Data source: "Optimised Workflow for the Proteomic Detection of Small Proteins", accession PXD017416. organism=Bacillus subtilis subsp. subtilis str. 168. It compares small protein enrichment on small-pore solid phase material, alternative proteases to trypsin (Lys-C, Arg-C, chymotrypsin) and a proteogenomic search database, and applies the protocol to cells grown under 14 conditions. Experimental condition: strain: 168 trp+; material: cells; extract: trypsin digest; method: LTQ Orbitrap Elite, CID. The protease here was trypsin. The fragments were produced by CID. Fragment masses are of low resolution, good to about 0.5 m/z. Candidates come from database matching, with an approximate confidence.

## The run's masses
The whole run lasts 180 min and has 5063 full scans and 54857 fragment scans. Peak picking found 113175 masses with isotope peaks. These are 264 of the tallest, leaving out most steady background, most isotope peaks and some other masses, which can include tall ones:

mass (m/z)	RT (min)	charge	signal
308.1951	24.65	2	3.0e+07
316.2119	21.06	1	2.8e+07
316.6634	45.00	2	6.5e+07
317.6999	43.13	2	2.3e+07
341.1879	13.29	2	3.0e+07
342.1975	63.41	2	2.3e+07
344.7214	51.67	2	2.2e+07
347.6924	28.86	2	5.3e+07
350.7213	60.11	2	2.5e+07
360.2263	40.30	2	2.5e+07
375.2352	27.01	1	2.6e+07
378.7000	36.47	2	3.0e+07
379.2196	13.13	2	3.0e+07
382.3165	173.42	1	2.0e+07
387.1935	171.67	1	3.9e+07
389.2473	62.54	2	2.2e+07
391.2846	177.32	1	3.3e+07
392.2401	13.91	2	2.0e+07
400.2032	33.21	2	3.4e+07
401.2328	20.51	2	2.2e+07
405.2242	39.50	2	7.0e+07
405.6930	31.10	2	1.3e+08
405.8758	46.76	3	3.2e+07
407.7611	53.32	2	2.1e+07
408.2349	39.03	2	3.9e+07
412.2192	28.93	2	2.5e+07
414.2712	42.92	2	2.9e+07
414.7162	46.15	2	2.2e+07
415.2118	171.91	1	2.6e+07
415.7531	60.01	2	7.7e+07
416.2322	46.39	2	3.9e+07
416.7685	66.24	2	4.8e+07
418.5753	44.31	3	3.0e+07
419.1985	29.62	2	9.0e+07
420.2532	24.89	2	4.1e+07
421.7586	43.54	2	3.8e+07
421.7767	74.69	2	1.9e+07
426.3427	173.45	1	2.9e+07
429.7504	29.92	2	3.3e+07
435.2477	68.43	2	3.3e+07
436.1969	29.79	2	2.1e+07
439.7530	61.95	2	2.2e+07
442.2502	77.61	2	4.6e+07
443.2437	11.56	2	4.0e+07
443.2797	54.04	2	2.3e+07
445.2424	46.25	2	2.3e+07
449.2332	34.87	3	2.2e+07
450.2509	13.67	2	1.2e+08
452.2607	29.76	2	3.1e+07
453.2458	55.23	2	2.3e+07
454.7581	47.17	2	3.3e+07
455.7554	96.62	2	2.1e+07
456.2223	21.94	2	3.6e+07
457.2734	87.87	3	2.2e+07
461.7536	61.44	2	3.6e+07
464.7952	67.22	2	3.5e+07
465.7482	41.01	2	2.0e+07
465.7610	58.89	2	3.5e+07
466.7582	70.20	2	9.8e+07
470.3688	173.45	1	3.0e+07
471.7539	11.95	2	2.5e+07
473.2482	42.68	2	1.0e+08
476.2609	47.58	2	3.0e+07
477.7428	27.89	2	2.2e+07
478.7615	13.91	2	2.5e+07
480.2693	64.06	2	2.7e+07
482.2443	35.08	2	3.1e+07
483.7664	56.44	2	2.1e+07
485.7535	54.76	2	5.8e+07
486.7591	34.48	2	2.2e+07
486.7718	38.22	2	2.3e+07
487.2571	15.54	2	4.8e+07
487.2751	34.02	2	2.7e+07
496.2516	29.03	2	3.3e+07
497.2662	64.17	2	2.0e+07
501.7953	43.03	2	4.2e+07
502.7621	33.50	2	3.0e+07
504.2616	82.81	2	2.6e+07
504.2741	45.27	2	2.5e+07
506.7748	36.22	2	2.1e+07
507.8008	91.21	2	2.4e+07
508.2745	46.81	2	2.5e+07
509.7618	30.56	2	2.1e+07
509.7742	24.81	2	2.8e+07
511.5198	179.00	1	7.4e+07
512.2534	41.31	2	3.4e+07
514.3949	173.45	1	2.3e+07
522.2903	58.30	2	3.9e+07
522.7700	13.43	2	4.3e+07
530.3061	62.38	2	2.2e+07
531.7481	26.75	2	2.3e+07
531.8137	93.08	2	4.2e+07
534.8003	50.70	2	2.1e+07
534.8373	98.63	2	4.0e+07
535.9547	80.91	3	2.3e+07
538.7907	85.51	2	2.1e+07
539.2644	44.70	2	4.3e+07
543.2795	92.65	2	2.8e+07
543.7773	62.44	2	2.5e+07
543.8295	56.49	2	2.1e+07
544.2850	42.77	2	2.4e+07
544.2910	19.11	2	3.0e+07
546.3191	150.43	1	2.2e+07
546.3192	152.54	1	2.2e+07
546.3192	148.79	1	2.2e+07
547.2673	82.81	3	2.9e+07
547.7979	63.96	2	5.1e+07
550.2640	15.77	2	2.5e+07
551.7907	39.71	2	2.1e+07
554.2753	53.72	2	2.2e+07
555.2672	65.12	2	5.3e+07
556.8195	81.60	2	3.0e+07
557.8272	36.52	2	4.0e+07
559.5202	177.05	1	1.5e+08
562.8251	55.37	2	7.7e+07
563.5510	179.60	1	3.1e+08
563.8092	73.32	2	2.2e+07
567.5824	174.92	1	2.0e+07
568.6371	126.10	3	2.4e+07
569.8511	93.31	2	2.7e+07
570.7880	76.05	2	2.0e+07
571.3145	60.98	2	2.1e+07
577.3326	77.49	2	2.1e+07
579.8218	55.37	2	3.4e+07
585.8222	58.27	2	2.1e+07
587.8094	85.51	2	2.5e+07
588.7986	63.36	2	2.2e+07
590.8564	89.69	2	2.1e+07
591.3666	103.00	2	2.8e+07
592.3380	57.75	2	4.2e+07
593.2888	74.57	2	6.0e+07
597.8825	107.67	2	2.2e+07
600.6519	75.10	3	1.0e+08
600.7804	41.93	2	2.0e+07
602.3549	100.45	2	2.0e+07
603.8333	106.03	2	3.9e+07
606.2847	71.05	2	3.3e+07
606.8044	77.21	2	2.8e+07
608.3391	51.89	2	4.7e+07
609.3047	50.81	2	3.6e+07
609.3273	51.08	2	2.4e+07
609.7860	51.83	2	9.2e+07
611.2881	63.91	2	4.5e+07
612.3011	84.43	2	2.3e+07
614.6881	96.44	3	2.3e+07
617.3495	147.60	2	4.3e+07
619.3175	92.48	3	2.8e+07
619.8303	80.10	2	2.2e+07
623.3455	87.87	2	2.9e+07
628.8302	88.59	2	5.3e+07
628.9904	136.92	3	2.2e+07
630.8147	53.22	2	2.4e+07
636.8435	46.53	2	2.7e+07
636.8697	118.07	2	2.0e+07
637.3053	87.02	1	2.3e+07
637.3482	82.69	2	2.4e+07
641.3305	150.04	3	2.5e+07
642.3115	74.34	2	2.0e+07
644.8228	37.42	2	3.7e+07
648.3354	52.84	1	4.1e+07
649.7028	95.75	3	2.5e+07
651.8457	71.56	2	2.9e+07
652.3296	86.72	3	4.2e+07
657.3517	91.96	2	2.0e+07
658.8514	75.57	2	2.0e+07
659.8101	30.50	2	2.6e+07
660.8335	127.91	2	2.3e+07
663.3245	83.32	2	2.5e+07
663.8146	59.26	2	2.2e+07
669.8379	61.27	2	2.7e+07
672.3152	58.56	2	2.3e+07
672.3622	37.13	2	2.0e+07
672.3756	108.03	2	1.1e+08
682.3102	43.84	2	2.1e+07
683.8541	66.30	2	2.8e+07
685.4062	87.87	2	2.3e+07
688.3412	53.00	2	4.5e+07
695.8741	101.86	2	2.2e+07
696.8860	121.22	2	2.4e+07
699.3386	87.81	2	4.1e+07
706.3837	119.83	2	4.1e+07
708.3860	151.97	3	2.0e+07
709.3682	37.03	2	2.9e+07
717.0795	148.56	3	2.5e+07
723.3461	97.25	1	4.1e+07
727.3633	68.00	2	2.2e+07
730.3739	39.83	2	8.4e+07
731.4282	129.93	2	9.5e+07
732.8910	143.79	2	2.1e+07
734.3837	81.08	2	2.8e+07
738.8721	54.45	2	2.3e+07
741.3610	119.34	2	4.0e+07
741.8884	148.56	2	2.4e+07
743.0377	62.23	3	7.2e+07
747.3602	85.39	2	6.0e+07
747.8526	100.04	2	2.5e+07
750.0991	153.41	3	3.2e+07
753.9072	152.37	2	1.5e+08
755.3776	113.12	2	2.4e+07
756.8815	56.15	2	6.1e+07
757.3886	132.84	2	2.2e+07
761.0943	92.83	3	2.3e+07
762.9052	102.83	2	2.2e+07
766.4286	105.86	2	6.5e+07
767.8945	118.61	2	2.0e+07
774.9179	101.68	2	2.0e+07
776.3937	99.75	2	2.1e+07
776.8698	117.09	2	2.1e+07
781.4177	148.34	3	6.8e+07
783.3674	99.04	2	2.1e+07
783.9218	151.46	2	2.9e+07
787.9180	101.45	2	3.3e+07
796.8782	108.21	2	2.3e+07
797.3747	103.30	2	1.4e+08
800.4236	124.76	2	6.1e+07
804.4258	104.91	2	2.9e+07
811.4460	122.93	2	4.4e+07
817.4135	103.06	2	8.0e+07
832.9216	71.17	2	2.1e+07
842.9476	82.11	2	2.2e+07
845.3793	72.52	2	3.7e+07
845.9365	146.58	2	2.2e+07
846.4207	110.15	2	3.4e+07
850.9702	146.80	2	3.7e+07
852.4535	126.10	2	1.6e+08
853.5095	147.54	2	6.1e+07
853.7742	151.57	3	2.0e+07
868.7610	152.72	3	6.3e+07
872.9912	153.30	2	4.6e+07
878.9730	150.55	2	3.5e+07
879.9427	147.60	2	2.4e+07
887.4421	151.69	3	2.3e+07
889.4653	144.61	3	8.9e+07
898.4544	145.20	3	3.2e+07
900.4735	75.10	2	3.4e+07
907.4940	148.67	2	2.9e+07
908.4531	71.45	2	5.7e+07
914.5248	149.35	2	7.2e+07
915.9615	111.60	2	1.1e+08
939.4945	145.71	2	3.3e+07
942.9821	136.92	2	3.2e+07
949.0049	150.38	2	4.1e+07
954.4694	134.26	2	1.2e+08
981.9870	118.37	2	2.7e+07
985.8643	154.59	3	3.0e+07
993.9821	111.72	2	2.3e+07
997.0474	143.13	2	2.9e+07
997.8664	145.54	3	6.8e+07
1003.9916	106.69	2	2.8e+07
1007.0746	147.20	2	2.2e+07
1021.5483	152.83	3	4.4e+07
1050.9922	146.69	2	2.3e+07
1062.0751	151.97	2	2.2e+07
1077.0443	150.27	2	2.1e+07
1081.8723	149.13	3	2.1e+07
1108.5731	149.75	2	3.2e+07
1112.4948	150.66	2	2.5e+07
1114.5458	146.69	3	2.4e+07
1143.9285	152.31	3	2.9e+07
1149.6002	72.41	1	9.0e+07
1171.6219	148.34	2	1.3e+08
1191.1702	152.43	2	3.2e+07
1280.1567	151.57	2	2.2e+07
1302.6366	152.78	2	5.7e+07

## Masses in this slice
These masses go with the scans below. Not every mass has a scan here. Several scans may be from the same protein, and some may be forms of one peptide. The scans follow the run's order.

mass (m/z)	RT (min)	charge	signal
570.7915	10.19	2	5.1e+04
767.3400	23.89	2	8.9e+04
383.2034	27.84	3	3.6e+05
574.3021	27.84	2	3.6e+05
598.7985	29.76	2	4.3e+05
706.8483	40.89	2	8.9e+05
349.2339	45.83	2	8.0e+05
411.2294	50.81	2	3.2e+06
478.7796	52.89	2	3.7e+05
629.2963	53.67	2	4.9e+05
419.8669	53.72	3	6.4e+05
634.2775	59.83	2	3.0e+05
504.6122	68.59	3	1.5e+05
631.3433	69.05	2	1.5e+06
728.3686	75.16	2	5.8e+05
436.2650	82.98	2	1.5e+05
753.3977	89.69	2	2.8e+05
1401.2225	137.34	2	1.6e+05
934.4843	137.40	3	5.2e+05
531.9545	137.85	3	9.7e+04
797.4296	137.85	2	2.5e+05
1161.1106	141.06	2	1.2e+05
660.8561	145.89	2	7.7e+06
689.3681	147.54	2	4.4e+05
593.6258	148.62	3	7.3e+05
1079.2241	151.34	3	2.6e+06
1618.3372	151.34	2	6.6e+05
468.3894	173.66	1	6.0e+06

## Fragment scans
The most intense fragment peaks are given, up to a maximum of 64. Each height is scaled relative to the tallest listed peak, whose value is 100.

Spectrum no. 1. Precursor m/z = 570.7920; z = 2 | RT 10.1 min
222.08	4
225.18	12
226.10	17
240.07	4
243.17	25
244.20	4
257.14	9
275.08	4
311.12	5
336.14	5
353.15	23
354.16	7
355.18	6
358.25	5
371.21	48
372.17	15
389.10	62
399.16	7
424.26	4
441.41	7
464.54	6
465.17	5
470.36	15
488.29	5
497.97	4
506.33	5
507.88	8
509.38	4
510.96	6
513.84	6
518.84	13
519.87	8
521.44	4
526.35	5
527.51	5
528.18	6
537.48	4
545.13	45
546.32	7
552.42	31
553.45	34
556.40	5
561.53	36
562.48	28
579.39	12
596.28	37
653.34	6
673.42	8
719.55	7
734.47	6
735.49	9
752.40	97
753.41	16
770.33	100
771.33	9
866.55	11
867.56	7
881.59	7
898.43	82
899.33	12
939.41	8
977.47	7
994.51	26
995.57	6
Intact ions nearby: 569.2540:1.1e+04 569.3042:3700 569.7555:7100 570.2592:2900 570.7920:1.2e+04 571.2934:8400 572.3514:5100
Fragment annotation: y2 +QQ 275.08; y3 +N 389.10; y4 +V 488.29; y5 +G 545.13; y6 +Q 673.42; y7 +P 770.33; y8 +Q 898.43; y9^2+ +K 513.84; b2 +NK 243.17; b3 +Q 371.21; b5 +PQ 596.28; b6 +G 653.34; b7 +V 752.40; b8 +N 866.55; b9 +Q 994.51; y2-H2O 257.14; y5-NH3 528.18; b2-H2O 225.18; b2-NH3 226.10; b3-H2O 353.15; b7-H2O 734.47; b9-NH3 977.47; parent-H2O^2+ 561.53; y5 isotope 546.32; b7 isotope 753.41; y7 isotope 771.33; b8 isotope 867.56; y8 isotope 899.33; b9 isotope 995.57
Putative peptide: NKQPQGVNQQ (prob. 99%)
From: Translation initiation factor IF-2 (infB, P17889)

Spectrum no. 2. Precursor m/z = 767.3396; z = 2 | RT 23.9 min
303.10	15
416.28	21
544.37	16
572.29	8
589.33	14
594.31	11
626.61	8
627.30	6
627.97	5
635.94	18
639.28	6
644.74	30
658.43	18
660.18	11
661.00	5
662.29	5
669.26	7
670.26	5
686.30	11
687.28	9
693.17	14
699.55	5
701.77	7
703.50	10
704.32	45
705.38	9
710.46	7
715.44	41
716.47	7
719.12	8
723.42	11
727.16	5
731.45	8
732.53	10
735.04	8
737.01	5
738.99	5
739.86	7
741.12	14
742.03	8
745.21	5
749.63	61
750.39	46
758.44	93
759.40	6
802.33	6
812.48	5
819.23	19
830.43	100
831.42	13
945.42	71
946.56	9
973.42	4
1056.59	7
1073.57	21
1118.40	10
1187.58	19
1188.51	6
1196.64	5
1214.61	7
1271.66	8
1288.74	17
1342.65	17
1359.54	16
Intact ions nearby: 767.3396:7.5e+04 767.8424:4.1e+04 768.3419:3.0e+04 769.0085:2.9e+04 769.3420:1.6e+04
Fragment annotation: y2 +QR 303.10; y3 +L 416.28; y4 +Q 544.37; y5 +N 658.43; y6 +G 715.44; y7 +N(+0.98) 830.43; y8 +D 945.42; y9 +Q 1073.57; y10 +N 1187.58; y10^2+ 594.31; y11 +T 1288.74; y11^2+ 644.74; y12^2+ +N 701.77; b5 589.33; b6 +D 704.32; b7 +N(+0.98) 819.23; b10 +GNQ 1118.40; b12 +LQ 1359.54; y7-H2O 812.48; y9-NH3 1056.59; y11-NH3 1271.66; y11-H2O^2+ 635.94; b5-NH3 572.29; b6-H2O 686.30; b7-NH3 802.33; b9-NH3 973.42; b11-NH3 1214.61; b12-NH3 1342.65; parent-H2O^2+ 758.44; b6 isotope 705.38; y6 isotope 716.47; y7 isotope 831.42; y8 isotope 946.56; y10 isotope 1188.51
Putative peptide: MNTNQDN(+0.98)GNQLQR (prob. 99%)
From: Amino-acid permease RocE (rocE, P39137)

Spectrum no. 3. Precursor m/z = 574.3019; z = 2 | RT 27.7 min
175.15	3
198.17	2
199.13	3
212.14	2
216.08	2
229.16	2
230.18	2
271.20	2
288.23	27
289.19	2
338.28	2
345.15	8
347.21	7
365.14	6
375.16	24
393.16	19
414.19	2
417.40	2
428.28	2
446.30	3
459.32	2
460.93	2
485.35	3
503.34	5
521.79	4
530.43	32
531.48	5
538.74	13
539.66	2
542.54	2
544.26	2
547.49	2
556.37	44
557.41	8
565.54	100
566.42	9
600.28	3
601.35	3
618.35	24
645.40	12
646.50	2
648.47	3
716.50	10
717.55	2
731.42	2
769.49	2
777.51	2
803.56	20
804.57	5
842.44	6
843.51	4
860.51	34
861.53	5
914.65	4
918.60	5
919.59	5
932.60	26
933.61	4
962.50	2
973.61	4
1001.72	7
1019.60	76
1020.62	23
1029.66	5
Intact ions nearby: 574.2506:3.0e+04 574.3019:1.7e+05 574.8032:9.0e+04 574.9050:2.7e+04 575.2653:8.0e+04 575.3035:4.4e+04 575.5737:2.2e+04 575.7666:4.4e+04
Fragment annotation: y1 +R 175.15; y2 +L 288.23; y3 +E 417.40; y4 +L 530.43; y5 +D 645.40; y6 +A 716.50; y7 +S 803.56; y8 +E 932.60; y9 +S 1019.60; b5 503.34; b6 +D 618.35; b7 +L 731.42; b8 +E 860.51; b9 +L 973.61; y2-NH3 271.20; b2-H2O 198.17; b2-NH3 199.13; b4-H2O 414.19; b5-H2O 485.35; b6-H2O 600.28; b6-NH3 601.35; b8-H2O 842.44; parent-H2O^2+ 565.54; y4 isotope 531.48; y5 isotope 646.50; y6 isotope 717.55; y7 isotope 804.57; b8 isotope 861.53; y8 isotope 933.61; y9 isotope 1020.62
Putative peptide: KSESADLELR (prob. 99%)
From: Uncharacterized isomerase YfhB (yfhB, O31570)

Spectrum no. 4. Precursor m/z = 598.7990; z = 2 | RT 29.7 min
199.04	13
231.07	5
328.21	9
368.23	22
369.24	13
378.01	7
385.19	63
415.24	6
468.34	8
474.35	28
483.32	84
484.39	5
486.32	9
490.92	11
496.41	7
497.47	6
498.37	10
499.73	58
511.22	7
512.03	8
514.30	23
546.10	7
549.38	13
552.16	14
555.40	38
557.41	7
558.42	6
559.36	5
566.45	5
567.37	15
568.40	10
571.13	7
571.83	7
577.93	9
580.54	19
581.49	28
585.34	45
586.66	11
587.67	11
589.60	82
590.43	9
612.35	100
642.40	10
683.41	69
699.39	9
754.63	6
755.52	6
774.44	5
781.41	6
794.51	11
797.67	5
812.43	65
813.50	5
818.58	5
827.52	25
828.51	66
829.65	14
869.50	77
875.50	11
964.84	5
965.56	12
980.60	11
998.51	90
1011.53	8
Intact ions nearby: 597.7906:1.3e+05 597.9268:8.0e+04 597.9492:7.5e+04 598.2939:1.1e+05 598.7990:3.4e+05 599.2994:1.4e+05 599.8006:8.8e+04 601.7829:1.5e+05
Fragment annotation: y3 +TQH 385.19; y4 +I 498.37; y5 +G 555.40; y6 +G 612.35; y7 +A 683.41; y8 +E 812.43; y9 +G 869.50; y10 +E 998.51; y10^2+ 499.73; y11^2+ +V 549.38; b2 +VV 199.04; b3 +E 328.21; b5 +GE 514.30; b6 +A 585.34; b7 +G 642.40; b8 +G 699.39; y10-H2O^2+ 490.92; b5-H2O 496.41; b6-H2O 567.37; a5 486.32; a6 557.41; y3-NH3 or b4-NH3 368.23; b9-H2O or y8-H2O 794.51; parent-H2O^2+ 589.60; y8 isotope 813.50
Putative peptide: VVEGEAGGITQH (prob. 99%)
From: Translation initiation factor IF-2 (infB, P17889)

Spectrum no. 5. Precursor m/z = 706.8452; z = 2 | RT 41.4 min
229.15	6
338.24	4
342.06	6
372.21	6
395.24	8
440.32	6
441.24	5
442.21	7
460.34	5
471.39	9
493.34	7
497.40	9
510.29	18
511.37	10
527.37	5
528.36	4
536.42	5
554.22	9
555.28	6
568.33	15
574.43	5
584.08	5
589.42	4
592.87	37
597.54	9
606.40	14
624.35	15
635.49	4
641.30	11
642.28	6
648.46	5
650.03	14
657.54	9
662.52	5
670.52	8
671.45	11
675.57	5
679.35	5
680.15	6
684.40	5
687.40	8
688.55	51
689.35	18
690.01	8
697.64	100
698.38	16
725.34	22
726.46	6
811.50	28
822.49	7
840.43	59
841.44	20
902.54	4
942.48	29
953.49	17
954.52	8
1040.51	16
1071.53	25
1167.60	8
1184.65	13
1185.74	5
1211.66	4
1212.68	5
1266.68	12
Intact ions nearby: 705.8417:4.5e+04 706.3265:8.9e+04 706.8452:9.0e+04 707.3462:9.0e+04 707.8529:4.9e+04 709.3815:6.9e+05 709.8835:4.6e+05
Fragment annotation: y4 440.32; y5 +G 497.40; y6 +A 568.33; y8 +NE 811.50; y9 +M 942.48; y10 +E 1071.53; y10^2+ 536.42; y11 +I 1184.65; y11^2+ 592.87; y12^2+ +E 657.54; b2 +VE 229.15; b4 +IE 471.39; b12 1266.68; y7-H2O 679.35; a5 574.43; y11 isotope 1185.74
Putative peptide: VEIEMNEAGGHVK (prob. 99%)
From: Uncharacterized isomerase YfhB (yfhB, O31570)

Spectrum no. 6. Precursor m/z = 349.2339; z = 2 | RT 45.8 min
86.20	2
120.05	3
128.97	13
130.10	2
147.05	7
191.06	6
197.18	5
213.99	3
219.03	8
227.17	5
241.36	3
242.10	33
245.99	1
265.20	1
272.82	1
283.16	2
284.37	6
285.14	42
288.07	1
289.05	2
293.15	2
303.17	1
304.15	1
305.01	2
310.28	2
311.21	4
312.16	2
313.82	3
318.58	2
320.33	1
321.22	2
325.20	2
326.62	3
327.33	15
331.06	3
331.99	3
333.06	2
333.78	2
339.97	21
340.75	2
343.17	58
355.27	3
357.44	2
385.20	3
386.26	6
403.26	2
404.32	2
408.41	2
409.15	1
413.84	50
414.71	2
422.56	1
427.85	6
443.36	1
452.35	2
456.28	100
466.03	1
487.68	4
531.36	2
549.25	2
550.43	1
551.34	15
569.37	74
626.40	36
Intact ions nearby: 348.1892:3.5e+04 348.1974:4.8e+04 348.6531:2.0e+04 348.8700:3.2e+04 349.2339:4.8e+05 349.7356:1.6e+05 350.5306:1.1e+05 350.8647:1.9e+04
Fragment annotation: y1 +K 147.05; y3 +PV 343.17; y4 +L 456.28; y5 +I 569.37; y5^2+ 285.14; y6 +G 626.40; b2 +AG 128.97; b3 +I 242.10; b4 +L 355.27; b5 +P 452.35; b6 +V 551.34; parent-H2O^2+ 339.97
Putative peptide: AGILPVK (prob. 99%)
From: Uncharacterized isomerase YfhB (yfhB, O31570)

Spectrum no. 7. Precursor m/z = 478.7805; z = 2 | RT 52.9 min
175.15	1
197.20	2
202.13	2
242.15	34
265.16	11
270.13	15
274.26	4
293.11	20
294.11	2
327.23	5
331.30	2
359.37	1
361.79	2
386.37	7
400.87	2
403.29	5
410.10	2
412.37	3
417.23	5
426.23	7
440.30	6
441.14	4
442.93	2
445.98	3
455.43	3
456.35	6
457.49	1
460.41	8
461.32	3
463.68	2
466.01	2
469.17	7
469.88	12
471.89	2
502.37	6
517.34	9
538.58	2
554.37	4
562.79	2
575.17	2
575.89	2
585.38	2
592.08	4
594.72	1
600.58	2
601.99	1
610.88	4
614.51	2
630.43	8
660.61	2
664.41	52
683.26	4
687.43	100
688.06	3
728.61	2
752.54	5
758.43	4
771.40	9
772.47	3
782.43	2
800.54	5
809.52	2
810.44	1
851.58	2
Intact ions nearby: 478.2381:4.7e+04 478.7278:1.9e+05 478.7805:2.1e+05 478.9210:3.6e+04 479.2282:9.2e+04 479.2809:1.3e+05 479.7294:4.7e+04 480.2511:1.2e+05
Fragment annotation: y1 +R 175.15; y2 +V 274.26; y3 +E 403.29; y4 +V 502.37; y5 +Q 630.43; y6 +G 687.43; y7 +I 800.54; b2 +(+57.02)-VI 270.13; b3 +G 327.23; b4 +Q 455.43; b5 +V 554.37; a2 242.15; parent-H2O^2+ 469.88
Putative peptide: (+57.02)-VIGQVEVR (prob. 90%)
From: Translation initiation factor IF-2 (infB, P17889)

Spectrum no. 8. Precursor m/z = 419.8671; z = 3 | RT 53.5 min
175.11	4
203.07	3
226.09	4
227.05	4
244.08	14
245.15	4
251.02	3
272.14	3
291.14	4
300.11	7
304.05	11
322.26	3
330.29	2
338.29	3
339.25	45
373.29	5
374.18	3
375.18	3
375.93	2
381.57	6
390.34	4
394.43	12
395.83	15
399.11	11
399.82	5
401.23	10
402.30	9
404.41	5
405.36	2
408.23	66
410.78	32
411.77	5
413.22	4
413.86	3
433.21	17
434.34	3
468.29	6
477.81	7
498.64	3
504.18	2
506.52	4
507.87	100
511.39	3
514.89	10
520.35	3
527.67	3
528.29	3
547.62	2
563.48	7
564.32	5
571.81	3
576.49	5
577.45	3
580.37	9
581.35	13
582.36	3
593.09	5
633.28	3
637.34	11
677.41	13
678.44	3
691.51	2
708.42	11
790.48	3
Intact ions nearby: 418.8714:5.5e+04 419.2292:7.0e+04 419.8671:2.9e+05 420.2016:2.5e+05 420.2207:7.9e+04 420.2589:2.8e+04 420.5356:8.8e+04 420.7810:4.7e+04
Fragment annotation: y1 +R 175.11; y3 +EE 433.21; y4 +F 580.37; y5 +P 677.41; y6 +L 790.48; y6^2+ 395.83; y8^2+ +SH 507.87; y9^2+ +Q 571.81; b2 +DQ 244.08; b4 +SH 468.29; b5 +L 581.35; b8^2+ +PFE 477.81; y7-H2O^3+ or y2 304.05; y5^2+ or y8^3+ 339.25; y3 isotope 434.34; b5 isotope 582.36
Putative peptide: DQSHLPFEER (prob. 99%)
From: Uridine kinase (udk, O32033)

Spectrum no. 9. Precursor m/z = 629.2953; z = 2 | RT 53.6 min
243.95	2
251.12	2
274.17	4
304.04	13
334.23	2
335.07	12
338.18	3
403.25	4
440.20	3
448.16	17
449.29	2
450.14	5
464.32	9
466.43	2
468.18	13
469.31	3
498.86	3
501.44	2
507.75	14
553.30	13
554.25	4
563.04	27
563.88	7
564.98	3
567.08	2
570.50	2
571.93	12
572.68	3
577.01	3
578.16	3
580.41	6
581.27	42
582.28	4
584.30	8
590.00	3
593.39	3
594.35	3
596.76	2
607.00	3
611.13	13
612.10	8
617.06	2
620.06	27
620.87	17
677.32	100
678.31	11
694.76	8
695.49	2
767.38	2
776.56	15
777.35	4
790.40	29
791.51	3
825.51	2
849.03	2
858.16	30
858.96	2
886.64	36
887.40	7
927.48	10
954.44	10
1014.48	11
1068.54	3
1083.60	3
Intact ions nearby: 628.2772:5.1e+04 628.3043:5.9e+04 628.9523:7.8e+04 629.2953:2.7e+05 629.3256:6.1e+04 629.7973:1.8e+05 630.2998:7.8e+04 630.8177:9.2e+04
The same neutral mass as scan 8, at another charge and at about the same time. Recurring here: scan 8's b2, b4, b5, y4, y5, y6, y8^2+ and y9^2+.
Fragment annotation: y2 +ER 304.04; y4 +FE 580.41; y5 +P 677.32; y6 +L 790.40; y7 +H 927.48; y7^2+ 464.32; y8 +S 1014.48; y8^2+ 507.75; y9^2+ +Q 571.93; b2 +DQ 243.95; b4 +SH 468.18; b5 +L 581.27; b7 +PF 825.51; b8 +E 954.44; b9 +E 1083.60; b4-H2O 450.14; a4 440.20; a5 553.30; parent-H2O^2+ 620.06; b4 isotope 469.31; b5 isotope 582.28; y6 isotope 791.51
Putative peptide: DQSHLPFEER (prob. 99%)
From: Uridine kinase (udk, O32033)

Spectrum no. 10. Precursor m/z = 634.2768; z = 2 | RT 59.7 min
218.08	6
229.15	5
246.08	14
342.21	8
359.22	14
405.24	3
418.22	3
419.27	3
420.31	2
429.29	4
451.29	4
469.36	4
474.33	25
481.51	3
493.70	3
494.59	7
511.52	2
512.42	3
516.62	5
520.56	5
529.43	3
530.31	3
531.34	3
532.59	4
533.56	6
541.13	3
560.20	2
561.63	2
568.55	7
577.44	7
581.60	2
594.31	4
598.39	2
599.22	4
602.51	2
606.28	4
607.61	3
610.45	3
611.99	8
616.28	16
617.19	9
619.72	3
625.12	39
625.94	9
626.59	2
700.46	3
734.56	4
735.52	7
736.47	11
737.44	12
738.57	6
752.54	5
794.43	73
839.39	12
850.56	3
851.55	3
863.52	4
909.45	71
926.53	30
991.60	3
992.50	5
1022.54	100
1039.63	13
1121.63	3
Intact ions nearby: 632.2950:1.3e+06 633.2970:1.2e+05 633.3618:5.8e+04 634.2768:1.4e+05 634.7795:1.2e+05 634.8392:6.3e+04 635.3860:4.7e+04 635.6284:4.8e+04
Fragment annotation: y3 +EEK 405.24; y6 +PEY 794.43; y7 +D 909.45; y8 +L 1022.54; b2 +(+57.02)-GM 246.08; b3 +L 359.22; b4 +D 474.33; b6 +PE 700.46; b7 +Y 863.52; b8 +E 992.50; b9 +E 1121.63; b3-NH3 342.21; a2 218.08; parent-H2O^2+ 625.12
Putative peptide: (+57.02)-GMLDPEYEEK (prob. 65%); GM(+57.02)LDPEYEEK (prob. 15%)
From: Translation initiation factor IF-2 (infB, P17889), if the peptide is right

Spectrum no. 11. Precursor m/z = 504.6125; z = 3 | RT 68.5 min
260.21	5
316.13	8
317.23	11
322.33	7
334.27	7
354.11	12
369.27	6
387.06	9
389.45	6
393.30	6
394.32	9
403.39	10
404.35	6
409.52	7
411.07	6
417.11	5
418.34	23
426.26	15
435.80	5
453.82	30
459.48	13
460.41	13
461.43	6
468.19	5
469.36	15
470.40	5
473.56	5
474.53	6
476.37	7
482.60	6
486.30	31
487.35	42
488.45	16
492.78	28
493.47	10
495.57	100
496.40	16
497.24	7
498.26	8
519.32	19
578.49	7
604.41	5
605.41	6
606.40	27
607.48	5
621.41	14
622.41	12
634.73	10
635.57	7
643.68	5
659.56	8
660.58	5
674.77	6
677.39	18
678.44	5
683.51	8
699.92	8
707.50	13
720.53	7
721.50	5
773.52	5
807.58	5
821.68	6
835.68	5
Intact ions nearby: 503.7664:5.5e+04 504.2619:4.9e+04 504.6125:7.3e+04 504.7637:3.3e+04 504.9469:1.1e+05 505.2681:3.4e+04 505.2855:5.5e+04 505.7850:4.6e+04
Fragment annotation: y4 519.32; y5 +S 606.40; y6 +A 677.39; y7^2+ +Q 403.39; y12^2+ 699.92; b5 578.49; b6 +E 707.50; b6^2+ 354.11; b7^2+ +Q 418.34; b8^2+ +A 453.82; y7-H2O^2+ 394.32; y5 isotope 607.48; y6 isotope 678.44
Putative peptide: IHITLEQASPQFK (prob. 99%)
From: Uncharacterized isomerase YfhB (yfhB, O31570)

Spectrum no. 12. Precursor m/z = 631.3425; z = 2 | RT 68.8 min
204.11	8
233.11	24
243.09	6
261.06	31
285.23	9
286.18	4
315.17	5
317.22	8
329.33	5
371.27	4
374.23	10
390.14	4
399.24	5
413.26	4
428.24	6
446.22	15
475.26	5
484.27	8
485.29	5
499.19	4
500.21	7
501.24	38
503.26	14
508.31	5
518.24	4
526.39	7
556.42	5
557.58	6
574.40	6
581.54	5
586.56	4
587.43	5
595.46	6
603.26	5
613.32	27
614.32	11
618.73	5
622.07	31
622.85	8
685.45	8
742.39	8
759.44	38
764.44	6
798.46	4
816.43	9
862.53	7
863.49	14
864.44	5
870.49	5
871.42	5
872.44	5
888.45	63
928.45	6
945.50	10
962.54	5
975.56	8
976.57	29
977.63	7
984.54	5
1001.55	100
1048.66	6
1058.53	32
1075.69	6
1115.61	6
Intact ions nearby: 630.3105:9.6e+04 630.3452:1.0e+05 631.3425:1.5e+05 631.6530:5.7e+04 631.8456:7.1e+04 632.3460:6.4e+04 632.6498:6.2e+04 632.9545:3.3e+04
Fragment annotation: y2 +GK 204.11; y3 +I 317.22; y4 +E 446.22; y5 +Q 574.40; y7 +QG 759.44; y8 +E 888.45; y9 +I 1001.55; y9^2+ 501.24; b2 +FI 261.06; b3 +I 374.23; b4 +E 503.26; b7 +QGQ 816.43; b8 +E 945.50; b9 +I 1058.53; b10 +G 1115.61; y4-H2O 428.24; y7-NH3 742.39; y8-H2O 870.49; y8-NH3 871.42; y9-NH3 984.54; b2-H2O 243.09; b7-H2O 798.46; b8-NH3 928.45; a2 233.11; a4 475.26; b5-H2O or y6-H2O 613.32; parent-H2O^2+ 622.07
Putative peptide: FIIEQGQEIGK (prob. 99%)
From: Uncharacterized isomerase YfhB (yfhB, O31570)

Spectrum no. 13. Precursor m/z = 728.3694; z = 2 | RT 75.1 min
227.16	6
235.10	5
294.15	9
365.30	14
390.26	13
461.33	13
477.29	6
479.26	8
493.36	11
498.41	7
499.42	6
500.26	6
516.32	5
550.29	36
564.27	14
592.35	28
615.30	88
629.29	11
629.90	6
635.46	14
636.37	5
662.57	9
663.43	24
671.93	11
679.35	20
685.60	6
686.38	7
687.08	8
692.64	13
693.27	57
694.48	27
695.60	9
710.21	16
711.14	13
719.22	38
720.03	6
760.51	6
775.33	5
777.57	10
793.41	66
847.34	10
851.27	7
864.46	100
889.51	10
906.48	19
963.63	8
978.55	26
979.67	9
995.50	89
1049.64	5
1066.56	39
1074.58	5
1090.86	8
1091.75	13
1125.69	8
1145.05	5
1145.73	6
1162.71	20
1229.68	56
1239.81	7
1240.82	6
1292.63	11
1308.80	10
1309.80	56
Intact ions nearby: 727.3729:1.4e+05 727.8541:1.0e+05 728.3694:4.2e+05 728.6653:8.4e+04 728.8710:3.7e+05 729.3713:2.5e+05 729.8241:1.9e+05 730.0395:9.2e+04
Fragment annotation: y2 +FK 294.15; y3 +A 365.30; y4 +Q 493.36; y5 +G 550.29; y6 +E 679.35; y7 +N 793.41; y8 +A 864.46; y9 +M 995.50; y9^2+ 498.41; y10 +A 1066.56; y11 +Y 1229.68; y11^2+ 615.30; y12^2+ +L 671.93; b2 +IL 227.16; b3 +Y 390.26; b4 +A 461.33; b5 +M 592.35; b6 +A 663.43; b7 +N 777.57; b8 +E 906.48; b9 +G 963.63; b11 +QA 1162.71; b12 +F 1309.80; y7-H2O 775.33; y8-NH3 847.34; y9-NH3 978.55; y10-NH3 1049.64; b7-NH3 760.51; b8-NH3 889.51; b10-NH3 1074.58; b12-NH3 1292.63; a5 564.27; parent-H2O^2+ 719.22; y9-NH3 isotope 979.67
Putative peptide: ILYAMANEGQAFK (prob. 99%)
From: Amino-acid permease RocE (rocE, P39137)

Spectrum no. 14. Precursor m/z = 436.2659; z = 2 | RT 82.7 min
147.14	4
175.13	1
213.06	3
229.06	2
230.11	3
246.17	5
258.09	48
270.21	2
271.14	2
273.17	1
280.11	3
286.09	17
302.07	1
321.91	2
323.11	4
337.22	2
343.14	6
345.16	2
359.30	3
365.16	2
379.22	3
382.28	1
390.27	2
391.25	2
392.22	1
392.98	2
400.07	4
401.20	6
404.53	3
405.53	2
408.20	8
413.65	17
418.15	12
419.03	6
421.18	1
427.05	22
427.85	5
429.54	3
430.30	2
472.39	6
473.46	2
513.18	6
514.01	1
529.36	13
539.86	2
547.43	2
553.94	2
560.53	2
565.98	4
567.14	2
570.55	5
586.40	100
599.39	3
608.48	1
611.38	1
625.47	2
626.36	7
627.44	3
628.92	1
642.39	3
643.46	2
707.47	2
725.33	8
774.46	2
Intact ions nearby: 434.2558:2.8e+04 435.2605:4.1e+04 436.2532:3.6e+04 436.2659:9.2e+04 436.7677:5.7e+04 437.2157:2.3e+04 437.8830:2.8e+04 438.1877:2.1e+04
Fragment annotation: y1 +K 147.14; y2 +V 246.17; y3 +I 359.30; y4 +L 472.39; y5 +N 586.40; b2 +(+57.02)-DI 286.09; b3 +N 400.07; b4 +L 513.18; b5 +I 626.36; b6 +V 725.33; b6-H2O 707.47; a2 258.09; parent-H2O^2+ 427.05; y4 isotope 473.46; b4 isotope 514.01; b5 isotope 627.44
Putative peptide: (+57.02)-DINLIVK (prob. 65%); D(+57.02)INLIVK (prob. 5%)
From: Translation initiation factor IF-2 (infB, P17889), if the peptide is right

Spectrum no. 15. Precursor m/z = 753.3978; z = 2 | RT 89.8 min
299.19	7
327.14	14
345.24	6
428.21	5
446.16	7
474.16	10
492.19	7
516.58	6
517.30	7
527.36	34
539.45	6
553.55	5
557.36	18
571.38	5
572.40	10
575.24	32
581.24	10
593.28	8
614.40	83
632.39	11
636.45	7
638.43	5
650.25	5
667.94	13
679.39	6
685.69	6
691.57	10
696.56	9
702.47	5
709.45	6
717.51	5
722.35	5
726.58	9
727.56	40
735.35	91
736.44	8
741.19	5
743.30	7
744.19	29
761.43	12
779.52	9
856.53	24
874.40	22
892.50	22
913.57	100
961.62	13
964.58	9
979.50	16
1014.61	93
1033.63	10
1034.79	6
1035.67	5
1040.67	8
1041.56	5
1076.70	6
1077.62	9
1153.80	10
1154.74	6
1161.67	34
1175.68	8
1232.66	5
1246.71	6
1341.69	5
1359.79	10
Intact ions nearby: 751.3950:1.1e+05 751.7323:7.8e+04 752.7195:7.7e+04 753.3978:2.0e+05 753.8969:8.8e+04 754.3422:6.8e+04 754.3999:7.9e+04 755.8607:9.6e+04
Fragment annotation: -
Putative peptide: unassigned

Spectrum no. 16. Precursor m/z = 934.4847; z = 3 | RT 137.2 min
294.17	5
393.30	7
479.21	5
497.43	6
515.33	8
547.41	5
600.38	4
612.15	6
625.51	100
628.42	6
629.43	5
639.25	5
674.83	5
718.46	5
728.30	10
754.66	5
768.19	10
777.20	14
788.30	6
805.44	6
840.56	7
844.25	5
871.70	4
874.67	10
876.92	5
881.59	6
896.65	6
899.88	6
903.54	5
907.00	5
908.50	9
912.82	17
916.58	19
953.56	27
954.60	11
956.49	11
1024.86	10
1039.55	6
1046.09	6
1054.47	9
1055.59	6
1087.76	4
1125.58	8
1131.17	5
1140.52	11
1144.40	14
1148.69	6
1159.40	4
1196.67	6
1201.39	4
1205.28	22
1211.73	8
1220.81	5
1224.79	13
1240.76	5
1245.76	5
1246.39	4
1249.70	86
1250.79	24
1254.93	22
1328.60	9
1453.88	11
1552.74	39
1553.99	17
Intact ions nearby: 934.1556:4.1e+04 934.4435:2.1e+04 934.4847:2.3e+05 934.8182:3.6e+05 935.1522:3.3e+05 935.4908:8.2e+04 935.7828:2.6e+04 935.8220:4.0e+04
Fragment annotation: y2 +FK 294.17; y3 +V 393.30; y7 896.65; y9 +AG 1024.86; y11 +PQ 1249.70; y11^2+ 625.51; y16^2+ 874.67; y19^2+ +EIT 1046.09; y21^2+ +PV 1144.40; b6 515.33; b9 +PVE 840.56; b11 +IT 1054.47; b13 +GL 1224.79; b15 +ND 1453.88; b16 +V 1552.74; b16^2+ 777.20; b23^2+ 1148.69; b24^2+ +L 1205.28; b25^2+ +V 1254.93; b26^2+ +F 1328.60; b6-H2O 497.43; b15-H2O^2+ 718.46; b16-H2O^2+ 768.19; b25-H2O^2+ 1245.76; y8 or b10 953.56; b11 isotope 1055.59; y11 isotope 1250.79
Putative peptide: TAGPSTPVEITGLNDVPQAGDQFLVFK (prob. 99%)
From: Translation initiation factor IF-2 (infB, P17889)

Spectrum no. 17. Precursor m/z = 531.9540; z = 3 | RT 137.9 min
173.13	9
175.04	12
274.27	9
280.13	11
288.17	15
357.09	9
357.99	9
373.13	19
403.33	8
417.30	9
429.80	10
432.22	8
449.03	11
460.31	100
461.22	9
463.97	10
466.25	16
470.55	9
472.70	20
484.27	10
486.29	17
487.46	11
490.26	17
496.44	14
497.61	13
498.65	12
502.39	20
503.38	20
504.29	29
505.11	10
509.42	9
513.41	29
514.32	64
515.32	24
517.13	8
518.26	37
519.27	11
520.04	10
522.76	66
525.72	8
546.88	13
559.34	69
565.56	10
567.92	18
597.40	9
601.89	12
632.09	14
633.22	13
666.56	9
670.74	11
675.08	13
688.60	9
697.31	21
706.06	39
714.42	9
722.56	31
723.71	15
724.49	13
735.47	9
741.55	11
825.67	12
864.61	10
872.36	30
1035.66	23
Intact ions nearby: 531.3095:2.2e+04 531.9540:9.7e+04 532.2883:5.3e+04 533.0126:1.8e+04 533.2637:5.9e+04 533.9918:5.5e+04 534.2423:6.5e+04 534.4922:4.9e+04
Fragment annotation: y1 +R 175.04; y2 +V 274.27; y4 +SV 460.31; y5 +V 559.34; y6 +Y 722.56; y8^2+ +EQ 490.26; y9^2+ +I 546.88; y12^2+ +DSV 697.31; b4 403.33; b5 +V 502.39; b8 +IEQ 872.36; b9 +Y 1035.66; b9^2+ 518.26; b10^2+ +V 567.92; b5-H2O 484.27; b6-H2O 597.40; a2 173.13; a3 288.17; y3 or b7^2+ 373.13; y4 isotope 461.22; y6 isotope 723.71
Putative peptide: SIDSVIEQYVSVVR (prob. 99%)
From: Uridine kinase (udk, O32033)

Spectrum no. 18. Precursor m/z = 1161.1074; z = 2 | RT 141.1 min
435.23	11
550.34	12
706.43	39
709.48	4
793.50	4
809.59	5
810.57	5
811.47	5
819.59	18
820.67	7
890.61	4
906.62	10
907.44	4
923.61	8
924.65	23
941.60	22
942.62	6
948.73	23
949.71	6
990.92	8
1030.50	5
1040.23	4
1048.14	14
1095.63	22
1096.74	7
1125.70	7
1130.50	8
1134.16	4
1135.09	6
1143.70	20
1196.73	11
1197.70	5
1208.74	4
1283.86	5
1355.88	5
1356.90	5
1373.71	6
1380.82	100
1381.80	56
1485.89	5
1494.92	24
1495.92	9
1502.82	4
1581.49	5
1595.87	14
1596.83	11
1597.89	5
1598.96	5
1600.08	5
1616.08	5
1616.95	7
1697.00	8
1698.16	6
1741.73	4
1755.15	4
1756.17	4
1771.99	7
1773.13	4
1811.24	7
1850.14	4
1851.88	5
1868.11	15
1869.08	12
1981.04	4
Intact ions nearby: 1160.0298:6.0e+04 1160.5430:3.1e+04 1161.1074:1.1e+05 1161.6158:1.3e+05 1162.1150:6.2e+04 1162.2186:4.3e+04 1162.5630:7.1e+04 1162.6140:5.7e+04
Fragment annotation: y3 +FLR 435.23; y4 +D 550.34; y6 +GV 706.43; y7 +L 819.59; y8 +E 948.73; y9 +F 1095.63; y10 +T 1196.73; y11 +S 1283.86; y12 +P 1380.82; y13 +N 1494.92; y14 +T 1595.87; y15 +T 1697.00; y17 +GN 1868.11; y18 +I 1981.04; y19^2+ +N 1048.14; b9 941.60; b11 +PS 1125.70; b13 +TF 1373.71; b14 +E 1502.82; b17 +LGV 1771.99; y17-H2O 1850.14; b7-NH3 709.48; b8-H2O 809.59; b8-NH3 810.57; b9-H2O 923.61; b9-NH3 924.65; b12-H2O 1208.74; b13-H2O 1355.88; b13-NH3 1356.90; b14-NH3 1485.89; b15-NH3 1598.96; y7 isotope 820.67; b9 isotope 942.62; y8 isotope 949.71; y9 isotope 1096.74; y10 isotope 1197.70; y12 isotope 1381.80; y13 isotope 1495.92; y14 isotope 1596.83; b15-NH3 isotope 1600.08; y15 isotope 1698.16; b17 isotope 1773.13; y17 isotope 1869.08
Putative peptide: IINIGNTTNPSTFELGVDFLR (prob. 99%)
From: Probable endonuclease 4 (nfo, P54476)

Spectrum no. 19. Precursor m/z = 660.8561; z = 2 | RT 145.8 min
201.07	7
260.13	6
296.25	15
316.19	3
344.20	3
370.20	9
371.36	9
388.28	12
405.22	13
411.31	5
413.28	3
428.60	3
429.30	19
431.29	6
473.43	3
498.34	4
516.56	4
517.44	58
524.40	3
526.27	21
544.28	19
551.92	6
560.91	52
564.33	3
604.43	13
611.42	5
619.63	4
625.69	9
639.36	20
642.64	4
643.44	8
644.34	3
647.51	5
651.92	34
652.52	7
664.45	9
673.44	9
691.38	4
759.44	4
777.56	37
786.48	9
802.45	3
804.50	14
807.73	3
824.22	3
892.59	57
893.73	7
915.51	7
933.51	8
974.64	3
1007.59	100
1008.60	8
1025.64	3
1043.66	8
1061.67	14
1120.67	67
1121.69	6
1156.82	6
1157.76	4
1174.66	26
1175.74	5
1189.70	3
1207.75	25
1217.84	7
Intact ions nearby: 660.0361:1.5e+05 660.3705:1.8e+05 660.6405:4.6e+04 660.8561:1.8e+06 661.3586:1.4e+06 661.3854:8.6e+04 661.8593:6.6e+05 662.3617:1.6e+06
Fragment annotation: y2 +IK 260.13; y3 +Q 388.28; y4 +E 517.44; y5 +F 664.45; y6 +L 777.56; y7 +D 892.59; y8 +D 1007.59; y9 +L 1120.67; y9^2+ 560.91; y10 +S 1207.75; y10^2+ 604.43; b2 +LS 201.07; b4 +LD 429.30; b5 +D 544.28; b7 +LF 804.50; b8 +E 933.51; b9 +Q 1061.67; b10 +I 1174.66; y5-NH3 647.51; y6-H2O 759.44; y10-H2O 1189.70; b3-H2O 296.25; b4-H2O 411.31; b5-H2O 526.27; b6-H2O 639.36; b7-H2O 786.48; b8-H2O 915.51; b9-H2O 1043.66; parent-H2O^2+ 651.92; y7 isotope 893.73; y8 isotope 1008.60; y9 isotope 1121.69; b10 isotope 1175.74
Putative peptide: LSLDDLFEQIK (prob. 99%)
From: Translation initiation factor IF-2 (infB, P17889)

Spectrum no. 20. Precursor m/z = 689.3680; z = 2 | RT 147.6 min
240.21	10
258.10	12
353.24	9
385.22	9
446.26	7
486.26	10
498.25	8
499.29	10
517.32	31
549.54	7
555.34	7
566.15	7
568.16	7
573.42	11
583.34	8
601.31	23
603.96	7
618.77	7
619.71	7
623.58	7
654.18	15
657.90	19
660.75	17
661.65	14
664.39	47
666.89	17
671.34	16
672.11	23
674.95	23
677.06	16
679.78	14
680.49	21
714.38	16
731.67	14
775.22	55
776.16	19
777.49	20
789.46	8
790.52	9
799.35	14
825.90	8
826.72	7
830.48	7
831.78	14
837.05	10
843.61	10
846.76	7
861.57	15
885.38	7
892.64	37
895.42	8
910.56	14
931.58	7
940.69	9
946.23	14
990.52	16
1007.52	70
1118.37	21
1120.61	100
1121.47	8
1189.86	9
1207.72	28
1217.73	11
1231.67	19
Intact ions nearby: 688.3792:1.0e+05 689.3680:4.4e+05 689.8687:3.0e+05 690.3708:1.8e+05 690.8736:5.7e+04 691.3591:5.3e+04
Compared with scan 19, the neutral mass is about 57.02 Da heavier. Shared peaks include scan 19's y4, y5, y6, y7, y8, y9 and y10. Moved by the same mass: scan 19's b2 to 258.10, b4 to 486.26, b5 to 601.31, b7 to 861.57, b8 to 990.52.
Fragment annotation: y4 517.32; y5 +F 664.39; y6 +L 777.49; y7 +D 892.64; y8 +D 1007.52; y9 +L 1120.61; y10 +S 1207.72; b2 +(+57.02)-LS 258.10; b4 +LD 486.26; b5 +D 601.31; b6 +L 714.38; b7 +F 861.57; b8 +E 990.52; b10 +QI 1231.67; y4-H2O 499.29; b2-H2O 240.21; b3-H2O 353.24; b5-H2O 583.34; parent-H2O^2+ 680.49; y9 isotope 1121.47
Putative peptide: (+57.02)-LSLDDLFEQIK (prob. 85%)
From: Translation initiation factor IF-2 (infB, P17889)

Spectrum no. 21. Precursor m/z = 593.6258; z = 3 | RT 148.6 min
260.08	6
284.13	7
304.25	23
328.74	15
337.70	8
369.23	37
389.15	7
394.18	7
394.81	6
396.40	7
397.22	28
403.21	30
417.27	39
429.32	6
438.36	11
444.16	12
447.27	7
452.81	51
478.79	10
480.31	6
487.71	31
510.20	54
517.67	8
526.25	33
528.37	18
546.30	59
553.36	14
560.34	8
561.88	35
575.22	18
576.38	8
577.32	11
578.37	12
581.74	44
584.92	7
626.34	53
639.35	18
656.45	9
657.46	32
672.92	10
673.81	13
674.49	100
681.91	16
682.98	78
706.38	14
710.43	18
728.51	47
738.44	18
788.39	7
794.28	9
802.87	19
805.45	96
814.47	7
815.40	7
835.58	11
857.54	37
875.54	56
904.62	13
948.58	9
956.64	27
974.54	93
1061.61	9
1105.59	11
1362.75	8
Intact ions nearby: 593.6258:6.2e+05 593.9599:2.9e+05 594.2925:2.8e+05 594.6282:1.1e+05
Fragment annotation: y2 +ER 304.25; y3 +I 417.27; y4 +E 546.30; y5 +Q 674.49; y5^2+ 337.70; y6 +M 805.45; y6^2+ 403.21; y7 +V 904.62; y7^2+ 452.81; y8^2+ +F 526.25; y9^2+ +A 561.88; y10^2+ +E 626.34; y11^2+ +L 682.98; b5 528.37; b6 +E 657.46; b7 +A 728.51; b8 +F 875.54; b8^2+ 438.36; b9 +V 974.54; b9^2+ 487.71; b10 +M 1105.59; b12 +QE 1362.75; b12^2+ 681.91; b13^2+ +I 738.44; b14^2+ +E 802.87; y5-H2O 656.45; b3-H2O 284.13; b4-H2O 397.22; b6-H2O 639.35; b7-H2O 710.43; b8-H2O 857.54; b8-H2O^2+ 429.32; b9-H2O^2+ 478.79; b12-H2O^2+ 672.92
Putative peptide: EGDILEAFVMQEIER (prob. 99%)
From: Translation initiation factor IF-2 (infB, P17889)

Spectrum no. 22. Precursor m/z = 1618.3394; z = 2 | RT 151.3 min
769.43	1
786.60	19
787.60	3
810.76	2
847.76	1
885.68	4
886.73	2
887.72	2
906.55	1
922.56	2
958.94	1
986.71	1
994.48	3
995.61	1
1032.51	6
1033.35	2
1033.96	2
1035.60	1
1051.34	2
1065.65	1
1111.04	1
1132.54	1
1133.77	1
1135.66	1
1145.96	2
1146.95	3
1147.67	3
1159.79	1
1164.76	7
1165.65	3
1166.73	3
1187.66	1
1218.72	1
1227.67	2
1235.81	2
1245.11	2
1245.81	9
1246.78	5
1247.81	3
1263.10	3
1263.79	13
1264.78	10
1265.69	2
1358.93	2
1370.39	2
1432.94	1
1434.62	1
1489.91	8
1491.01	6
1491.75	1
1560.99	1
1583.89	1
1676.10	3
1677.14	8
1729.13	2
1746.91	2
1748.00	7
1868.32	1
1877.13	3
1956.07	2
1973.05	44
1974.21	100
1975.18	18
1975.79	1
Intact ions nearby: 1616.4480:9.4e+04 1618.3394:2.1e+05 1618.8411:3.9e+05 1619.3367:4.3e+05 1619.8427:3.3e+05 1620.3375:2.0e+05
Fragment annotation: y8 786.60; y9 +V 885.68; y10 +F 1032.51; y16 1676.10; y19 +PEA 1973.05; b8 994.48; b10 +GL 1164.76; b11 +V 1263.79; y19-NH3 1956.07; b10-NH3 1147.67; b11-H2O 1245.81; y15 or b13 1489.91; y8 isotope 787.60; y9 isotope 886.73; b8 isotope 995.61; y10 isotope 1033.35; b10 isotope 1165.65; b11 isotope 1264.78
Putative peptide: VMQELTEYGLVPEAWGGETIFVPLSALTGK (prob. 90%)
From: Translation initiation factor IF-2 (infB, P17889)

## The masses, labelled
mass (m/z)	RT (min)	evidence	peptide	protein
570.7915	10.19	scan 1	NKQPQGVNQQ	infB
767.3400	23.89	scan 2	MNTNQDN(+0.98)GNQLQR	rocE
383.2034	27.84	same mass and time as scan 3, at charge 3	KSESADLELR	yfhB
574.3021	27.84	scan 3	KSESADLELR	yfhB
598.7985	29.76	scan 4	VVEGEAGGITQH	infB
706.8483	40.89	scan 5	VEIEMNEAGGHVK	yfhB
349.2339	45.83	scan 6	AGILPVK	yfhB
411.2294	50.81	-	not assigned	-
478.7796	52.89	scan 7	(+57.02)-VIGQVEVR	infB
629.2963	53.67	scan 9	DQSHLPFEER	udk
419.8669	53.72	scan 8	DQSHLPFEER	udk
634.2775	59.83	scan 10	(+57.02)-GMLDPEYEEK (uncertain)	infB, if the peptide is right
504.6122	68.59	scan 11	IHITLEQASPQFK	yfhB
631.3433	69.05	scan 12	FIIEQGQEIGK	yfhB
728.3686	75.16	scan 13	ILYAMANEGQAFK	rocE
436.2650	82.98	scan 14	(+57.02)-DINLIVK (uncertain)	infB, if the peptide is right
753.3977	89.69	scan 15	not assigned	-
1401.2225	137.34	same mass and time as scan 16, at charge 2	TAGPSTPVEITGLNDVPQAGDQFLVFK	infB
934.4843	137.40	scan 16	TAGPSTPVEITGLNDVPQAGDQFLVFK	infB
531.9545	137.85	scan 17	SIDSVIEQYVSVVR	udk
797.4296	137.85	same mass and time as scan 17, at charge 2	SIDSVIEQYVSVVR	udk
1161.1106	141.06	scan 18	IINIGNTTNPSTFELGVDFLR	nfo
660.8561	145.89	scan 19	LSLDDLFEQIK	infB
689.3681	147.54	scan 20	(+57.02)-LSLDDLFEQIK	infB
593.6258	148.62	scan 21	EGDILEAFVMQEIER	infB
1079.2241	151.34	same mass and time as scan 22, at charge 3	VMQELTEYGLVPEAWGGETIFVPLSALTGK	infB
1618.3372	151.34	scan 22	VMQELTEYGLVPEAWGGETIFVPLSALTGK	infB
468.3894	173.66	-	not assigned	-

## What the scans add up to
- Scans 1, 4, 7, 16, 19, 20, 21 and 22: 7 peptides of Translation initiation factor IF-2 (infB, P17889). These scans cover residues 68-77, 244-255, 338-367, 447-473, 500-510, 622-629 and 701-715 of its 716 residues. Scans 10 and 14 may belong here too.
- Scans 2 and 13: 2 peptides of Amino-acid permease RocE (rocE, P39137). These scans cover residues 1-13 and 314-326 of its 467 residues.
- Scans 3, 5, 6, 11 and 12: 5 peptides of Uncharacterized isomerase YfhB (yfhB, O31570). These scans cover residues 53-62, 102-108, 116-128, 250-260 and 264-276 of its 293 residues.
- Scans 8, 9 and 17: 2 peptides of Uridine kinase (udk, O32033). These scans cover residues 45-54 and 153-166 of its 211 residues.